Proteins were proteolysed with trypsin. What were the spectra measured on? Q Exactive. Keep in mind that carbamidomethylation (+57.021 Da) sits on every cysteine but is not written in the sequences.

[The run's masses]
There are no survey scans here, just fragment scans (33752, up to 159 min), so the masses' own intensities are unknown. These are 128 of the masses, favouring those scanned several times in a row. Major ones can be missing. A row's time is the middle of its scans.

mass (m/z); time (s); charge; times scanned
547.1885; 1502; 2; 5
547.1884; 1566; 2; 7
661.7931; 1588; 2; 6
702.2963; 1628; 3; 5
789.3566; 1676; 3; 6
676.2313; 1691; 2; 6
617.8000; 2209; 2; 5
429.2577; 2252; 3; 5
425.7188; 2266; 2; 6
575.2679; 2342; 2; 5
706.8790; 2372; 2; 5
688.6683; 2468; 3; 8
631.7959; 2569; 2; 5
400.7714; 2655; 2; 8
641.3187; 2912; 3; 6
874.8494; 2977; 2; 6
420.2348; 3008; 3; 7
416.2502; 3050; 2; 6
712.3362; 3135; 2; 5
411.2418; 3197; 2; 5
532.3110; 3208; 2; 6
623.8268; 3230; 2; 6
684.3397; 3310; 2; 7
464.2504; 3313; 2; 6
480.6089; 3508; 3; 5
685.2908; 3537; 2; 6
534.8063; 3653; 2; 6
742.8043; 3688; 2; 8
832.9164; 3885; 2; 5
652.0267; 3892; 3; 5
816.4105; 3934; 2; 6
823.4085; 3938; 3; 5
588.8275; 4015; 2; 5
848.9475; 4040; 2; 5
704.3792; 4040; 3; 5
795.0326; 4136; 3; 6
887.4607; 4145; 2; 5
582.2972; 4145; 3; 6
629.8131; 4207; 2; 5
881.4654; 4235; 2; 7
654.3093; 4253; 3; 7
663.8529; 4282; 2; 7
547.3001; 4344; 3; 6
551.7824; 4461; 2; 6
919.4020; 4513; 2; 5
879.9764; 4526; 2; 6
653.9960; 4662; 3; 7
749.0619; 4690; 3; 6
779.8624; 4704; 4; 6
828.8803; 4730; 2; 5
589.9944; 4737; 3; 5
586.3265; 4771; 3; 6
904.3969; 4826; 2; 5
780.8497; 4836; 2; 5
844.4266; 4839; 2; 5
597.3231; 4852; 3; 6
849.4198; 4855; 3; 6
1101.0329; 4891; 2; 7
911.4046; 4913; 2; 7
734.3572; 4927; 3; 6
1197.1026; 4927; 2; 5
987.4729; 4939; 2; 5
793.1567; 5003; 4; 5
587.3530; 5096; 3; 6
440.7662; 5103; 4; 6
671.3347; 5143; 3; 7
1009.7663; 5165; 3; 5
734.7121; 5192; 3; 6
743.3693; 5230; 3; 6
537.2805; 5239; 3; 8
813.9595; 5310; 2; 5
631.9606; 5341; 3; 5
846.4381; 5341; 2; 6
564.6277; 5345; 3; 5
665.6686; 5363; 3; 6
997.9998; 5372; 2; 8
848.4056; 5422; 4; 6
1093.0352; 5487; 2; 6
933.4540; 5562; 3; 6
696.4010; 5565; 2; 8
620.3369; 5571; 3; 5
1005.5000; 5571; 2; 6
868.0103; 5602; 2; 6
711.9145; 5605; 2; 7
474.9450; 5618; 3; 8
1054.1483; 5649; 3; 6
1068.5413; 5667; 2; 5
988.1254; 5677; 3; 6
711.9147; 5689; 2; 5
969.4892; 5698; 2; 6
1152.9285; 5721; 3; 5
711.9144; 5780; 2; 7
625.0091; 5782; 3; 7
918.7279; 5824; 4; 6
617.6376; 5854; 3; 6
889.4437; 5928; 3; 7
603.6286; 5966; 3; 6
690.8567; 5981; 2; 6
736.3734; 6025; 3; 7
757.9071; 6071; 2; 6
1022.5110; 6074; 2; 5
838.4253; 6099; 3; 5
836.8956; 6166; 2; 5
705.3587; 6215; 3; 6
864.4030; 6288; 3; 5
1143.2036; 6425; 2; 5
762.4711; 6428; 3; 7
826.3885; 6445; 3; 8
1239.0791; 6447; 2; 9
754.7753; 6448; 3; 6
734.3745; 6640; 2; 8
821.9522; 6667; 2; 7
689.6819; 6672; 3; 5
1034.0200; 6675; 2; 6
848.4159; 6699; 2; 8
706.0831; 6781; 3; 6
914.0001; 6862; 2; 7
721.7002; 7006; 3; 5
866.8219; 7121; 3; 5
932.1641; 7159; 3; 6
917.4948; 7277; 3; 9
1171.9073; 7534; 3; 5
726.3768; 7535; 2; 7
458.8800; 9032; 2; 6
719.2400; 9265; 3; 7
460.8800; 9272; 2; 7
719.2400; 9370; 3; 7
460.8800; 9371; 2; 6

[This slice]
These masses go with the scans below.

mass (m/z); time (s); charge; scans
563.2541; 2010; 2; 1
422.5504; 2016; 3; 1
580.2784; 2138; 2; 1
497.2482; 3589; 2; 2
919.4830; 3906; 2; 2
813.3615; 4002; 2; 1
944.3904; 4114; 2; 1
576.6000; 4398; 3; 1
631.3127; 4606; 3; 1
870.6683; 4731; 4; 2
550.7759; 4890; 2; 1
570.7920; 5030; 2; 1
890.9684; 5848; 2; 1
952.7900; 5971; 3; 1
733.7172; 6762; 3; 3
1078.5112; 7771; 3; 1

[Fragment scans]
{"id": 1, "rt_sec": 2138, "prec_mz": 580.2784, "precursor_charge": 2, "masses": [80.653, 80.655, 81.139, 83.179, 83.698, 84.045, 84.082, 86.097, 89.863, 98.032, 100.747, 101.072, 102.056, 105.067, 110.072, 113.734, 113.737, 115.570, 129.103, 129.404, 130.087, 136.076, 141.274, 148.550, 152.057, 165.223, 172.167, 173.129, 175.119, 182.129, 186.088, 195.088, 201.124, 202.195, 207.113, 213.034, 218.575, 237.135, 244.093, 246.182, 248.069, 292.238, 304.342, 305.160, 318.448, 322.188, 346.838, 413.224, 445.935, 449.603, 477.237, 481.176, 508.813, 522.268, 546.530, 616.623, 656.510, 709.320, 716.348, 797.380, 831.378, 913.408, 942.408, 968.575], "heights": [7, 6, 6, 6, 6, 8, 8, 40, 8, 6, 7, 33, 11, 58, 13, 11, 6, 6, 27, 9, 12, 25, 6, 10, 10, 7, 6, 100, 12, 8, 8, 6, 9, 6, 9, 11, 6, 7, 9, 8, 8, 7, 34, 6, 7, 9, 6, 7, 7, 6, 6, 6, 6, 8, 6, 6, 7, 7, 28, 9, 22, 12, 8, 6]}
Explained peaks: 175.119: y1 +R, 322.188: y2 +F, 522.268: y4 +AE, 716.348: y6 +GH, 831.378: y7 +D, 201.124: b2 +SL, 305.160: y2-NH3, 942.408: y8-NH3, 173.129: a2, 84.045: imm. E-H2O, 86.097: imm. L/I, 101.072: imm. Q, 102.056: imm. E, 110.072: imm. H
Sequence: SLQDGHAEFR [99%]

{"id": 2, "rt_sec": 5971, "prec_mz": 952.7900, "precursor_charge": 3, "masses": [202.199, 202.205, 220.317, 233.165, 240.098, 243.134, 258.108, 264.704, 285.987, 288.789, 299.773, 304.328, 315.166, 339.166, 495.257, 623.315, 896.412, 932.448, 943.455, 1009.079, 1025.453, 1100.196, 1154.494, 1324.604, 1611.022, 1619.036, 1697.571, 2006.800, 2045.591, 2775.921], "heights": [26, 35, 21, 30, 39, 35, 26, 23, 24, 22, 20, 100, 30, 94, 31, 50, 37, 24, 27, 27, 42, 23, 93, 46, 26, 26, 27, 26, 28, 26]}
Explained peaks: 495.257: y5, 623.315: y7 +GA, 896.412: y10 +SGE, 1025.453: y11 +E, 1154.494: y12 +E, 1324.604: y14 +GI, 258.108: b2 +EQ, 240.098: b2-H2O, 339.166: b3-H2O, 243.134: internal LE, 315.166: internal VQS
Sequence: EQVQSLGAEFLEVTGIEESGEGAGGYAK selected as M+1 [85%]; or other [15%]

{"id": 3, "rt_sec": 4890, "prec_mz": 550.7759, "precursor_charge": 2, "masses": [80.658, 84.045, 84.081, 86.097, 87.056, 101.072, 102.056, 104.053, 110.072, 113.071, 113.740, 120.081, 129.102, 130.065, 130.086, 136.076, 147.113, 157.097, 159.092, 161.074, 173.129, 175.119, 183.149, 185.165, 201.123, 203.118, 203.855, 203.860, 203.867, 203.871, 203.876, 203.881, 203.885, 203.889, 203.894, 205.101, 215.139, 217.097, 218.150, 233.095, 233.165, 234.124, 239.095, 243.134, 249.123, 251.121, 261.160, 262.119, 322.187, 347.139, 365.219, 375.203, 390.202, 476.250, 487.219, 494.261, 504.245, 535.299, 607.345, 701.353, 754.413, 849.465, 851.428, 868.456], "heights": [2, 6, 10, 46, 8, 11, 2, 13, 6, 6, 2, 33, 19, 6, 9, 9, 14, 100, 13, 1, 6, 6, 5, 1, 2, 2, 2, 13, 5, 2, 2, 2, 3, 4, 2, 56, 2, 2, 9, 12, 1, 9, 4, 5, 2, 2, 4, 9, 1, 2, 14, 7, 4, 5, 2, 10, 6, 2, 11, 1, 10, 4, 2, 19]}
Explained peaks: 147.113: y1 +K, 218.150: y2 +A, 365.219: y3 +F, 494.261: y4 +E, 607.345: y5 +L, 754.413: y6 +F, 868.456: y7 +N, 233.095: b2 +TM, 347.139: b3 +N, 129.102: y1-H2O, 130.086: y1-NH3, 201.123: y2-NH3, 476.250: y4-H2O, 851.428: y7-NH3, 205.101: a2, 215.139: internal LE-CO, 233.165: internal FL-CO, 234.124: internal NF-CO, 243.134: internal LE, 261.160: internal FL, 262.119: internal NF, 375.203: internal NFL, 390.202: internal FLE, 504.245: internal NFLE, 84.045: imm. E-H2O, 84.081: imm. K-NH3, 86.097: imm. L/I, 87.056: imm. N, 102.056: imm. E, 104.053: imm. M, 120.081: imm. F
Sequence: TMNFLEFAK [99%]

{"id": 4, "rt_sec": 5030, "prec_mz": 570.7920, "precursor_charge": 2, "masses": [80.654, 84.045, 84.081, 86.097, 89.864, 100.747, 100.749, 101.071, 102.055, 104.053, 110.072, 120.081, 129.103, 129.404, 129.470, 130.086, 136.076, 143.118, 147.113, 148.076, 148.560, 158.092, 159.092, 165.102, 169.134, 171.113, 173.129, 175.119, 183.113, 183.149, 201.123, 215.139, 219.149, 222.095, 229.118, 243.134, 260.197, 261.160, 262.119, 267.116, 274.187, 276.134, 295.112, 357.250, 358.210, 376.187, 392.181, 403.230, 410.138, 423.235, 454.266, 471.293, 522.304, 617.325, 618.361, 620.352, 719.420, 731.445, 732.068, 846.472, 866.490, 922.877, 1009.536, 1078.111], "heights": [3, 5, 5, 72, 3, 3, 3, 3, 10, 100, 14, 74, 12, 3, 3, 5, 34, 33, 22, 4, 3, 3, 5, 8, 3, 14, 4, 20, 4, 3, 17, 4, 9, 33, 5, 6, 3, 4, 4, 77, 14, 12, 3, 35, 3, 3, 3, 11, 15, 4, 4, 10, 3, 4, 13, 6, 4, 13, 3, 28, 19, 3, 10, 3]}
Explained peaks: 147.113: y1 +K, 260.197: y2 +L, 357.250: y3 +P, 471.293: y4 +N, 618.361: y5 +F, 731.445: y6 +L, 846.472: y7 +D, 1009.536: y8 +Y, 295.112: b2 +MY, 410.138: b3 +D, 129.103: y1-H2O, 130.086: y1-NH3, 454.266: y4-NH3, 267.116: a2, 201.123: internal DL-CO, 229.118: internal DL, 261.160: internal LF, 262.119: internal FN, 376.187: internal DLF, 392.181: internal YDL, 84.081: imm. K-NH3, 86.097: imm. L/I, 104.053: imm. M, 120.081: imm. F, 136.076: imm. Y
Sequence: MYDLFNPLK [99%]

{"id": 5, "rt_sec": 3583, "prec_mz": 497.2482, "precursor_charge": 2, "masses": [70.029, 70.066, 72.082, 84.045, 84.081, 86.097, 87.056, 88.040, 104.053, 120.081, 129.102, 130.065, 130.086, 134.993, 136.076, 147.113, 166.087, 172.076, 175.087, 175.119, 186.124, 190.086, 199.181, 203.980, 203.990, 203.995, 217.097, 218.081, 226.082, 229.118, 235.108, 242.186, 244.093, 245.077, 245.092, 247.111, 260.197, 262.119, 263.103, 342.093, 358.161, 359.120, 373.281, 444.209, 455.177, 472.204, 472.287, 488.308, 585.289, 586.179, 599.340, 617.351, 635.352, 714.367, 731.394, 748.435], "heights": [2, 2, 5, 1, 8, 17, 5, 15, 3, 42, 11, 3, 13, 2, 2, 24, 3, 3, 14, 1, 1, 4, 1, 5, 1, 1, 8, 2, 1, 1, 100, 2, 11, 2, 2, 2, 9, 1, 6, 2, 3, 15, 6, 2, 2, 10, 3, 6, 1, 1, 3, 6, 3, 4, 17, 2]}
Explained peaks: 147.113: y1 +K, 260.197: y2 +I, 373.281: y3 +L, 488.308: y4 +D, 617.351: y5 +E, 731.394: y6 +N, 263.103: b2 +DF, 129.102: y1-H2O, 130.086: y1-NH3, 242.186: y2-H2O, 599.340: y5-H2O, 714.367: y6-NH3, 245.092: b2-H2O, 88.040: a1, 235.108: a2, 226.082: internal NE-H2O, 229.118: internal DL, 244.093: internal NE, 245.077: internal ED, 262.119: internal FN, 358.161: internal EDL, 359.120: internal NED, 472.204: internal NEDL, 84.045: imm. E-H2O, 84.081: imm. K-NH3, 86.097: imm. L/I, 87.056: imm. N, 120.081: imm. F
Sequence: DFNEDLIK [99%]

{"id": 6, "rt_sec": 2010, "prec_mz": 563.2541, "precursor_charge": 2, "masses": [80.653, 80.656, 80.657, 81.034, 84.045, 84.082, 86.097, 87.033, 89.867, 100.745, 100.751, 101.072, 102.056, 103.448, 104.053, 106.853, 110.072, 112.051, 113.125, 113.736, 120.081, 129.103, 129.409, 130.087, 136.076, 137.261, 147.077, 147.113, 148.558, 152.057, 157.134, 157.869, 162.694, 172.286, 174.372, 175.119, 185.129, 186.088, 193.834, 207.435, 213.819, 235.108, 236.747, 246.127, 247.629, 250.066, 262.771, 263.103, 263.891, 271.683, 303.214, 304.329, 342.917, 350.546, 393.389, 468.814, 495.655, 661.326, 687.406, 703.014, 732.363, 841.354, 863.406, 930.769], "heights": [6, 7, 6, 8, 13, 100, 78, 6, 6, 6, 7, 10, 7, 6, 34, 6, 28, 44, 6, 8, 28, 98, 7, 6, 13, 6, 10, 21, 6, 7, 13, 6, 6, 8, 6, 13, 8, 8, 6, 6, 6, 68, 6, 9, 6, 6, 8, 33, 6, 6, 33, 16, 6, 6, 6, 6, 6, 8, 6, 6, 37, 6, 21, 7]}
Explained peaks: 175.119: y1 +R, 303.214: y2 +K, 661.326: y5 +DQD, 732.363: y6 +A, 863.406: y7 +M, 263.103: b2 +DF, 235.108: a2, 84.045: imm. Q-NH3, 84.082: imm. K-NH3, 101.072: imm. Q, 104.053: imm. M, 120.081: imm. F
Sequence: DFMADQDKR [80%]; or other [20%]

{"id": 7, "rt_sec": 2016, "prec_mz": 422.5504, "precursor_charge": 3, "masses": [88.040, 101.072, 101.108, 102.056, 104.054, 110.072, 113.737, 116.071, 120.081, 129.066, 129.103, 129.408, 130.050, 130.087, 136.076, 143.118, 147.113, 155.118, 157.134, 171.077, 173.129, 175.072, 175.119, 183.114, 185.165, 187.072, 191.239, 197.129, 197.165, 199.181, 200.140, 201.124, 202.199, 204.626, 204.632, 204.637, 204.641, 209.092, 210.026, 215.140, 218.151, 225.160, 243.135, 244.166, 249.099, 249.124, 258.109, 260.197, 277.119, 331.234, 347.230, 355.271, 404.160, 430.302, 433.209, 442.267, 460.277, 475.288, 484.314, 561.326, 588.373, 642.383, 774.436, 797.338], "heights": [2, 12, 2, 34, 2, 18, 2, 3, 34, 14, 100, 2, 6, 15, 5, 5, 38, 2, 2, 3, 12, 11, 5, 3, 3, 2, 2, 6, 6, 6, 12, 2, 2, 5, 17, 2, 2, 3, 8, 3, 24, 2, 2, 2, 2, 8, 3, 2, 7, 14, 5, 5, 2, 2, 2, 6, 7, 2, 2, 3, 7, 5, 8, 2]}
Explained peaks: 147.113: y1 +K, 218.151: y2 +A, 331.234: y3 +I, 460.277: y4 +E, 561.326: y5 +T, 200.140: b2 +AK, 129.103: y1-H2O, 130.087: y1-NH3, 201.124: y2-NH3, 442.267: y4-H2O, 183.114: b2-NH3, 88.040: imm. D, 101.108: imm. K, 102.056: imm. E, 120.081: imm. F
Sequence: AKFENDTEIAK [99%]

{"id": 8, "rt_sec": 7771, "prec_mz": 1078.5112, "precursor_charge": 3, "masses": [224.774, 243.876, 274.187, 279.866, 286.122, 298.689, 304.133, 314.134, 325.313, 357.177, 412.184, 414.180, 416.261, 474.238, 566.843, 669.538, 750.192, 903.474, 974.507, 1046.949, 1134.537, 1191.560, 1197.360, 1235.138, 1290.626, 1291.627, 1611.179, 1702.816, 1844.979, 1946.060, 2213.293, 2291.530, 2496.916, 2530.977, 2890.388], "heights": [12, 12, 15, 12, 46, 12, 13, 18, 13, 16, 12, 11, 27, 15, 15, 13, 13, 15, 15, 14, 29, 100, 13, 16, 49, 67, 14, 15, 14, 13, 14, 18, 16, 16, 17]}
Explained peaks: 274.187: y2 +VR, 416.261: y4 +AA, 903.474: y8, 974.507: y9 +A, 1134.537: y10 +C, 1191.560: y11 +G, 1290.626: y12 +V, 304.133: b3 +ATM, 474.238: b5 +IG, 286.122: b3-H2O, 357.177: internal ENL, 412.184: internal DPQA, 1291.627: y12 isotope
Sequence: ATMIGADDPQADLEATETLVGCAENLMAAVR [90%]

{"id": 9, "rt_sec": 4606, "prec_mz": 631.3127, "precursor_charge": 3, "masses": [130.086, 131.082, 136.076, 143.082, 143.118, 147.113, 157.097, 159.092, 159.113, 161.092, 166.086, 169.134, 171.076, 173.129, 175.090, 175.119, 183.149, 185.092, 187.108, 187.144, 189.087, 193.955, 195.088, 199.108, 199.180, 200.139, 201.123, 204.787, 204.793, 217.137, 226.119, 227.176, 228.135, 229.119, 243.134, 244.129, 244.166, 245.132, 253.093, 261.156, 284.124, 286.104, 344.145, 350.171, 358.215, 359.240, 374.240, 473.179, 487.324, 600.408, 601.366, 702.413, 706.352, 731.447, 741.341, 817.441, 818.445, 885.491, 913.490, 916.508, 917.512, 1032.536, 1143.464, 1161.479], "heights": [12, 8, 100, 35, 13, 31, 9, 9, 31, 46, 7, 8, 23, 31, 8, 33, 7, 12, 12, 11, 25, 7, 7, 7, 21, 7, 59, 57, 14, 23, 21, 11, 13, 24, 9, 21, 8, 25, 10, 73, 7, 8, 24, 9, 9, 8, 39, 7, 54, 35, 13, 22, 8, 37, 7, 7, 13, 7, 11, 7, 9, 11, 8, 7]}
Explained peaks: 147.113: y1 +K, 261.156: y2 +N, 131.082: y2++, 374.240: y3 +L, 487.324: y4 +L, 244.166: y4++, 600.408: y5 +I, 731.447: y6 +M, 189.087: b2 +ST, 1161.479: b11, 130.086: y1-NH3, 244.129: y2-NH3, 171.076: b2-H2O, 286.104: b3-H2O, 1143.464: b11-H2O, 161.092: a2, 195.088: internal GH, 199.180: internal IL-CO, 200.139: internal LN-CO, 201.123: internal DL-CO, 217.137: internal MI-CO, 227.176: internal IL, 228.135: internal LN, 229.119: internal DL, 245.132: internal MI, 253.093: internal HD, 358.215: internal MIL, 473.179: internal DYGH, 136.076: imm. Y
Sequence: STDYGHDLNSAMILLNK [90%]

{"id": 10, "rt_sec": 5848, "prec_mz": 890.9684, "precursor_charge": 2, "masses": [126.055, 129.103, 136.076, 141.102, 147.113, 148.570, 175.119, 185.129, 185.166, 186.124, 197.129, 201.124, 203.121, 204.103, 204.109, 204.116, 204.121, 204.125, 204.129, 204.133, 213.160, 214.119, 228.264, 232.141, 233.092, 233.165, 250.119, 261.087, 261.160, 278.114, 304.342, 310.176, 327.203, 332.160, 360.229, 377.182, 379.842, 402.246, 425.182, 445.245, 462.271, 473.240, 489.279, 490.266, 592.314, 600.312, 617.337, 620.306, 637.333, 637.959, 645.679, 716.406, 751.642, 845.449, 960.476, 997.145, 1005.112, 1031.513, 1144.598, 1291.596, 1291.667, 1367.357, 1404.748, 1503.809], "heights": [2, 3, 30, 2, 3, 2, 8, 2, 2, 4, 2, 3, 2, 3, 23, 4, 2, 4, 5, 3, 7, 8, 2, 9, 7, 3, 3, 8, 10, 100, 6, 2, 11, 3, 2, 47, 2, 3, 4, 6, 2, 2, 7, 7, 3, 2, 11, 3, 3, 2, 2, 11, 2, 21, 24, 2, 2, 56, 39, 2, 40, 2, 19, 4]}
Explained peaks: 175.119: y1 +R, 232.141: y2 +G, 402.246: y4 +GL, 489.279: y5 +S, 617.337: y6 +Q, 716.406: y7 +V, 845.449: y8 +E, 960.476: y9 +D, 1031.513: y10 +A, 1144.598: y11 +I, 1291.667: y12 +F, 1404.748: y13 +L, 1503.809: y14 +V, 278.114: b2 +YN, 377.182: b3 +V, 490.266: b4 +L, 637.333: b5 +F, 600.312: y6-NH3, 261.087: b2-NH3, 473.240: b4-NH3, 620.306: b5-NH3, 250.119: a2, 462.271: a4, 185.129: internal IA, 185.166: internal VL-CO, 186.124: internal NV-CO, 213.160: internal VL, 214.119: internal NV, 233.165: internal LF-CO, 261.160: internal LF, 327.203: internal NVL, 360.229: internal VLF, 136.076: imm. Y
Sequence: YNVLFIADEVQSGLGR [99%]

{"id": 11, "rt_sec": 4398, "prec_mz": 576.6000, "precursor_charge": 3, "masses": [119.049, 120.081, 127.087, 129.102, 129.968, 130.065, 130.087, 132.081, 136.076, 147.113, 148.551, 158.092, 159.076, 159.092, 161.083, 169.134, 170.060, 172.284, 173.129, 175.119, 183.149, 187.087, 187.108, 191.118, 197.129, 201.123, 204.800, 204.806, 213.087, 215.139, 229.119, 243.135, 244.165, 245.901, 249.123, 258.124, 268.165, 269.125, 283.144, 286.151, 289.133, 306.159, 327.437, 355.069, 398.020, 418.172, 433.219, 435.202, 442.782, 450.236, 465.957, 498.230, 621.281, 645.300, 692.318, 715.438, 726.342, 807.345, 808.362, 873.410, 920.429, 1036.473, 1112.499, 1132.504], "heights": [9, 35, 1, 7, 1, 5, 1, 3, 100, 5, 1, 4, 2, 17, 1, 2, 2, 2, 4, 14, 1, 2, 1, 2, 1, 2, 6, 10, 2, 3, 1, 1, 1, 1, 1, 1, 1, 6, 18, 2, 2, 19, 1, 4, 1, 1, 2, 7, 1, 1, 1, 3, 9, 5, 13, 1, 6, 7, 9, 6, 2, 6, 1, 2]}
Explained peaks: 175.119: y1 +R, 306.159: y2 +M, 435.202: y3 +E, 621.281: y4 +W, 692.318: y5 +A, 807.345: y6 +D, 920.429: y7 +I, 1132.504: y9 +PD, 808.362: b6, 1036.473: b8 +ID, 158.092: y1-NH3, 289.133: y2-NH3, 418.172: y3-NH3, 283.144: a2, 201.123: internal DI-CO, 213.087: internal PD, 229.119: internal DI, 258.124: internal AW, 286.151: internal ER, 433.219: internal FER, 498.230: internal ERPD, 120.081: imm. F, 136.076: imm. Y, 159.092: imm. W
Sequence: YFERPDIDAWEMR [99%]

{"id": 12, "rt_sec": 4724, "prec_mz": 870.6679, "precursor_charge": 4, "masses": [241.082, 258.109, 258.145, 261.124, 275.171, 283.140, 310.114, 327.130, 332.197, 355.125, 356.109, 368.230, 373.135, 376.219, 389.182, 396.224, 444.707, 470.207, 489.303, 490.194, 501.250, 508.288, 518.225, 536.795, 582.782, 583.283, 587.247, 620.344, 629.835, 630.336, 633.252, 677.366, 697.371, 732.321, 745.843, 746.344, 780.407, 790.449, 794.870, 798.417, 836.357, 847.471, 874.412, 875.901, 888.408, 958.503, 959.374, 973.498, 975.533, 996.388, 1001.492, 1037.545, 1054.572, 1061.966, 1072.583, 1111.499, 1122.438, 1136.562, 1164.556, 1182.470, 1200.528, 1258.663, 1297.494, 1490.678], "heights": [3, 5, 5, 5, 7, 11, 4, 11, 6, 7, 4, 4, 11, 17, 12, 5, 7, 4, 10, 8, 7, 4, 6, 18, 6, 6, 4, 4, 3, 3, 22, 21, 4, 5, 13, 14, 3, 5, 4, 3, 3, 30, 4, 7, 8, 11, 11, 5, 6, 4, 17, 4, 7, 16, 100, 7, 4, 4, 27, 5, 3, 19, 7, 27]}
Explained peaks: no assignments
Sequence: no peptide assigned

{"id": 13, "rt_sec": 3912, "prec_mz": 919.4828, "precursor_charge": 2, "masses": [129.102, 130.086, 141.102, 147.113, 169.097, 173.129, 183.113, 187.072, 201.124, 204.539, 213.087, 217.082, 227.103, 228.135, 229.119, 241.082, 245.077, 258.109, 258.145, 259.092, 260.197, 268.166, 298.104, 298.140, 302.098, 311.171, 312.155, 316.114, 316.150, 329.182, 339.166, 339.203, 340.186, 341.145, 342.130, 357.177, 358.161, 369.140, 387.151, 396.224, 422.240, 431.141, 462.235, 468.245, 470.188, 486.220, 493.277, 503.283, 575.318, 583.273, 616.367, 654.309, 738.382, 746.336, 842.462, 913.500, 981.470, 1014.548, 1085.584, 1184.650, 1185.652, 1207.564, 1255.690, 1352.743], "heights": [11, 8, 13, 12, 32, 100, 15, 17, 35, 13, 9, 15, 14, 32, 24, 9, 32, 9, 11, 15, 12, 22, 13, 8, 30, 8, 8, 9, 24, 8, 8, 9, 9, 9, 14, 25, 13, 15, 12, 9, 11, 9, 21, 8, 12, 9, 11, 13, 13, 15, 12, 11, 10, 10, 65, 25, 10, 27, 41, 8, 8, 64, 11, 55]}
Explained peaks: 147.113: y1 +K, 260.197: y2 +I, 503.283: y4 +QD, 616.367: y5 +I, 842.462: y7 +PE, 913.500: y8 +A, 1014.548: y9 +T, 1085.584: y10 +A, 1184.650: y11 +V, 1255.690: y12 +A, 1352.743: y13 +P, 228.135: b3 +GAV, 357.177: b4 +E, 486.220: b5 +E, 583.273: b6 +P, 654.309: b7 +A, 129.102: y1-H2O, 130.086: y1-NH3, 339.166: b4-H2O, 329.182: a4, 268.166: internal PAV, 298.140: internal EPA, 339.203: internal PAVA, 340.186: internal PEI, 358.161: internal VEE, 468.245: internal PEIQ, 1185.652: y11 isotope
Sequence: GAVEEPAVATAPEIQDIK [99%]

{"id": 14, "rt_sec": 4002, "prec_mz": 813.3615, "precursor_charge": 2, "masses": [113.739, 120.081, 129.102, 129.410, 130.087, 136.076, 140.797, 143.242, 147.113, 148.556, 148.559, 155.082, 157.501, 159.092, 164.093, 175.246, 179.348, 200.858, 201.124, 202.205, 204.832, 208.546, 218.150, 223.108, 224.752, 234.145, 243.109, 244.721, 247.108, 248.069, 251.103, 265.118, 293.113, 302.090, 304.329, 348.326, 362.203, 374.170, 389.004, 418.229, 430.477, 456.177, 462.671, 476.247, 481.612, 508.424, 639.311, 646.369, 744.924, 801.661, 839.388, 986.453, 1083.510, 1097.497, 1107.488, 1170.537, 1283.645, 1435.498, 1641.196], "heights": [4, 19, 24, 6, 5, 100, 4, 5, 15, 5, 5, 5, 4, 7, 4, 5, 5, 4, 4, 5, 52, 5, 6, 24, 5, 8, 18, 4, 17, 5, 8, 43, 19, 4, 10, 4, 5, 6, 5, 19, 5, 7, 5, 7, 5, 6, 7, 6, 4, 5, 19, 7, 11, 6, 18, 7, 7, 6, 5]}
Explained peaks: 147.113: y1 +K, 234.145: y2 +S, 362.203: y3 +Q, 476.247: y4 +N, 639.311: y5 +Y, 839.388: y7 +EA, 986.453: y8 +F, 1083.510: y9 +P, 1170.537: y10 +S, 293.113: b2 +EY, 456.177: b3 +Y, 129.102: y1-H2O, 130.087: y1-NH3, 265.118: a2, 223.108: internal YS-CO, 243.109: internal NQ, 251.103: internal YS, 374.170: internal PFE, 120.081: imm. F, 136.076: imm. Y
Sequence: EYYSPFEAYNQSK [99%]

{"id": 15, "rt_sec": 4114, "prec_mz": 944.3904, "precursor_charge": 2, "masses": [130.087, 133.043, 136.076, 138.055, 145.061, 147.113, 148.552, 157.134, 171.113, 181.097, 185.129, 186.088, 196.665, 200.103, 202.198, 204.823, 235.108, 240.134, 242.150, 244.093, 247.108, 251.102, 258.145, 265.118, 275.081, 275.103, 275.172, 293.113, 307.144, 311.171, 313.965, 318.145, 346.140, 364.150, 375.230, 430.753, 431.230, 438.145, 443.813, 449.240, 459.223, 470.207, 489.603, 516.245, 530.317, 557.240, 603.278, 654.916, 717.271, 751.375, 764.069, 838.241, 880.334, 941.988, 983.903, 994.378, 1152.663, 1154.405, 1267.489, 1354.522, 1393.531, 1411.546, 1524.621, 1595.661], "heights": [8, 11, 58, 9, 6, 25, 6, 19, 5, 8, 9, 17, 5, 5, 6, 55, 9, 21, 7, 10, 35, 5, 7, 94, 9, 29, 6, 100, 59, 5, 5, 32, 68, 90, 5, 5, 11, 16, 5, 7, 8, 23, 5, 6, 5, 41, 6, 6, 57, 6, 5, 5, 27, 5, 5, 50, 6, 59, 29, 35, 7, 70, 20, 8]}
Explained peaks: 147.113: y1 +K, 307.144: y2 +C, 470.207: y3 +Y, 557.240: y4 +S, 717.271: y5 +C, 880.334: y6 +Y, 994.378: y7 +N, 1154.405: y8 +C, 1267.489: y9 +L, 1354.522: y10 +S, 1411.546: y11 +G, 1524.621: y12 +L, 1595.661: y13 +A, 293.113: b2 +EY, 364.150: b3 +A, 130.087: y1-NH3, 1393.531: y11-H2O, 275.103: b2-H2O, 346.140: b3-H2O, 459.223: b4-H2O, 516.245: b5-H2O, 603.278: b6-H2O, 265.118: a2, 145.061: internal GS, 157.134: internal AL-CO, 171.113: internal LG, 185.129: internal AL, 235.108: internal YA, 240.134: internal LGS-H2O, 242.150: internal ALG, 251.102: internal SY, 258.145: internal LGS, 275.081: internal CN, 438.145: internal CNY, 133.043: imm. C(cam), 136.076: imm. Y
Sequence: EYALGSLCNYCSYCK [99%]

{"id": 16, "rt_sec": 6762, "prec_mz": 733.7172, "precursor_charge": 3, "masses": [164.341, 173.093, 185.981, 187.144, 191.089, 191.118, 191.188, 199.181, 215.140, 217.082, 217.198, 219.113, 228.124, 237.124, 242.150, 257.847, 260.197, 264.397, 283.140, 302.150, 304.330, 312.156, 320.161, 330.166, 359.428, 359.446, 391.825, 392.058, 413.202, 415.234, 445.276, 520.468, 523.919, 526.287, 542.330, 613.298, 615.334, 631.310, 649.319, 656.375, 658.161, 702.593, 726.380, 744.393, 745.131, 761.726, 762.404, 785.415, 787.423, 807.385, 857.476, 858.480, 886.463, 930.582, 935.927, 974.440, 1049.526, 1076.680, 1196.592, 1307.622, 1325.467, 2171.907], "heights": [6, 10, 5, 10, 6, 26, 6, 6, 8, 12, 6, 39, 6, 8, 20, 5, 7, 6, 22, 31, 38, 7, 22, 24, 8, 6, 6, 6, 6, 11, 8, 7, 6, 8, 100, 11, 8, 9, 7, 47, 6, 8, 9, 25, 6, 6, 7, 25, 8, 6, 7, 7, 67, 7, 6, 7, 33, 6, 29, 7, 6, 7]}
Explained peaks: 260.197: y2 +LK, 445.276: y4 +GQ, 542.330: y5 +P, 656.375: y6 +N, 785.415: y7 +E, 886.463: y8 +T, 1049.526: y9 +Y, 1196.592: y10 +F, 219.113: b2 +FA, 320.161: b3 +T, 649.319: b6 +LSE, 762.404: b7 +L, 1307.622: y11-NH3, 302.150: b3-H2O, 415.234: b4-H2O, 631.310: b6-H2O, 744.393: b7-H2O, 857.476: b8-H2O, 191.118: a2, 173.093: internal AT, 187.144: internal TL-CO, 215.140: internal TL, 217.082: internal SE, 242.150: internal IQ, 283.140: internal PGQ, 312.156: internal LSE-H2O, 330.166: internal LSE, 858.480: b8-H2O isotope
Sequence: FATLSELIQFYTENPGQLK [99%]

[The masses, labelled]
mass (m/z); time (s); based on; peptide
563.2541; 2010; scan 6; DFMADQDKR (uncertain)
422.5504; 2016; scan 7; AKFENDTEIAK
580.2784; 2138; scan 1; SLQDGHAEFR
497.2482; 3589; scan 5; DFNEDLIK
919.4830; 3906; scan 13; GAVEEPAVATAPEIQDIK
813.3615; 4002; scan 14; EYYSPFEAYNQSK
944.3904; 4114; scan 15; EYALGSLCNYCSYCK
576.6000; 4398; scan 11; YFERPDIDAWEMR
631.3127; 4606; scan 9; STDYGHDLNSAMILLNK
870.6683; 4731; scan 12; unknown
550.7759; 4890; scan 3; TMNFLEFAK
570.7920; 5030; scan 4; MYDLFNPLK
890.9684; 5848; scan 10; YNVLFIADEVQSGLGR
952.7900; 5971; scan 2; EQVQSLGAEFLEVTGIEESGEGAGGYAK selected as M+1
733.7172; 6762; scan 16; FATLSELIQFYTENPGQLK
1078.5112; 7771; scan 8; ATMIGADDPQADLEATETLVGCAENLMAAVR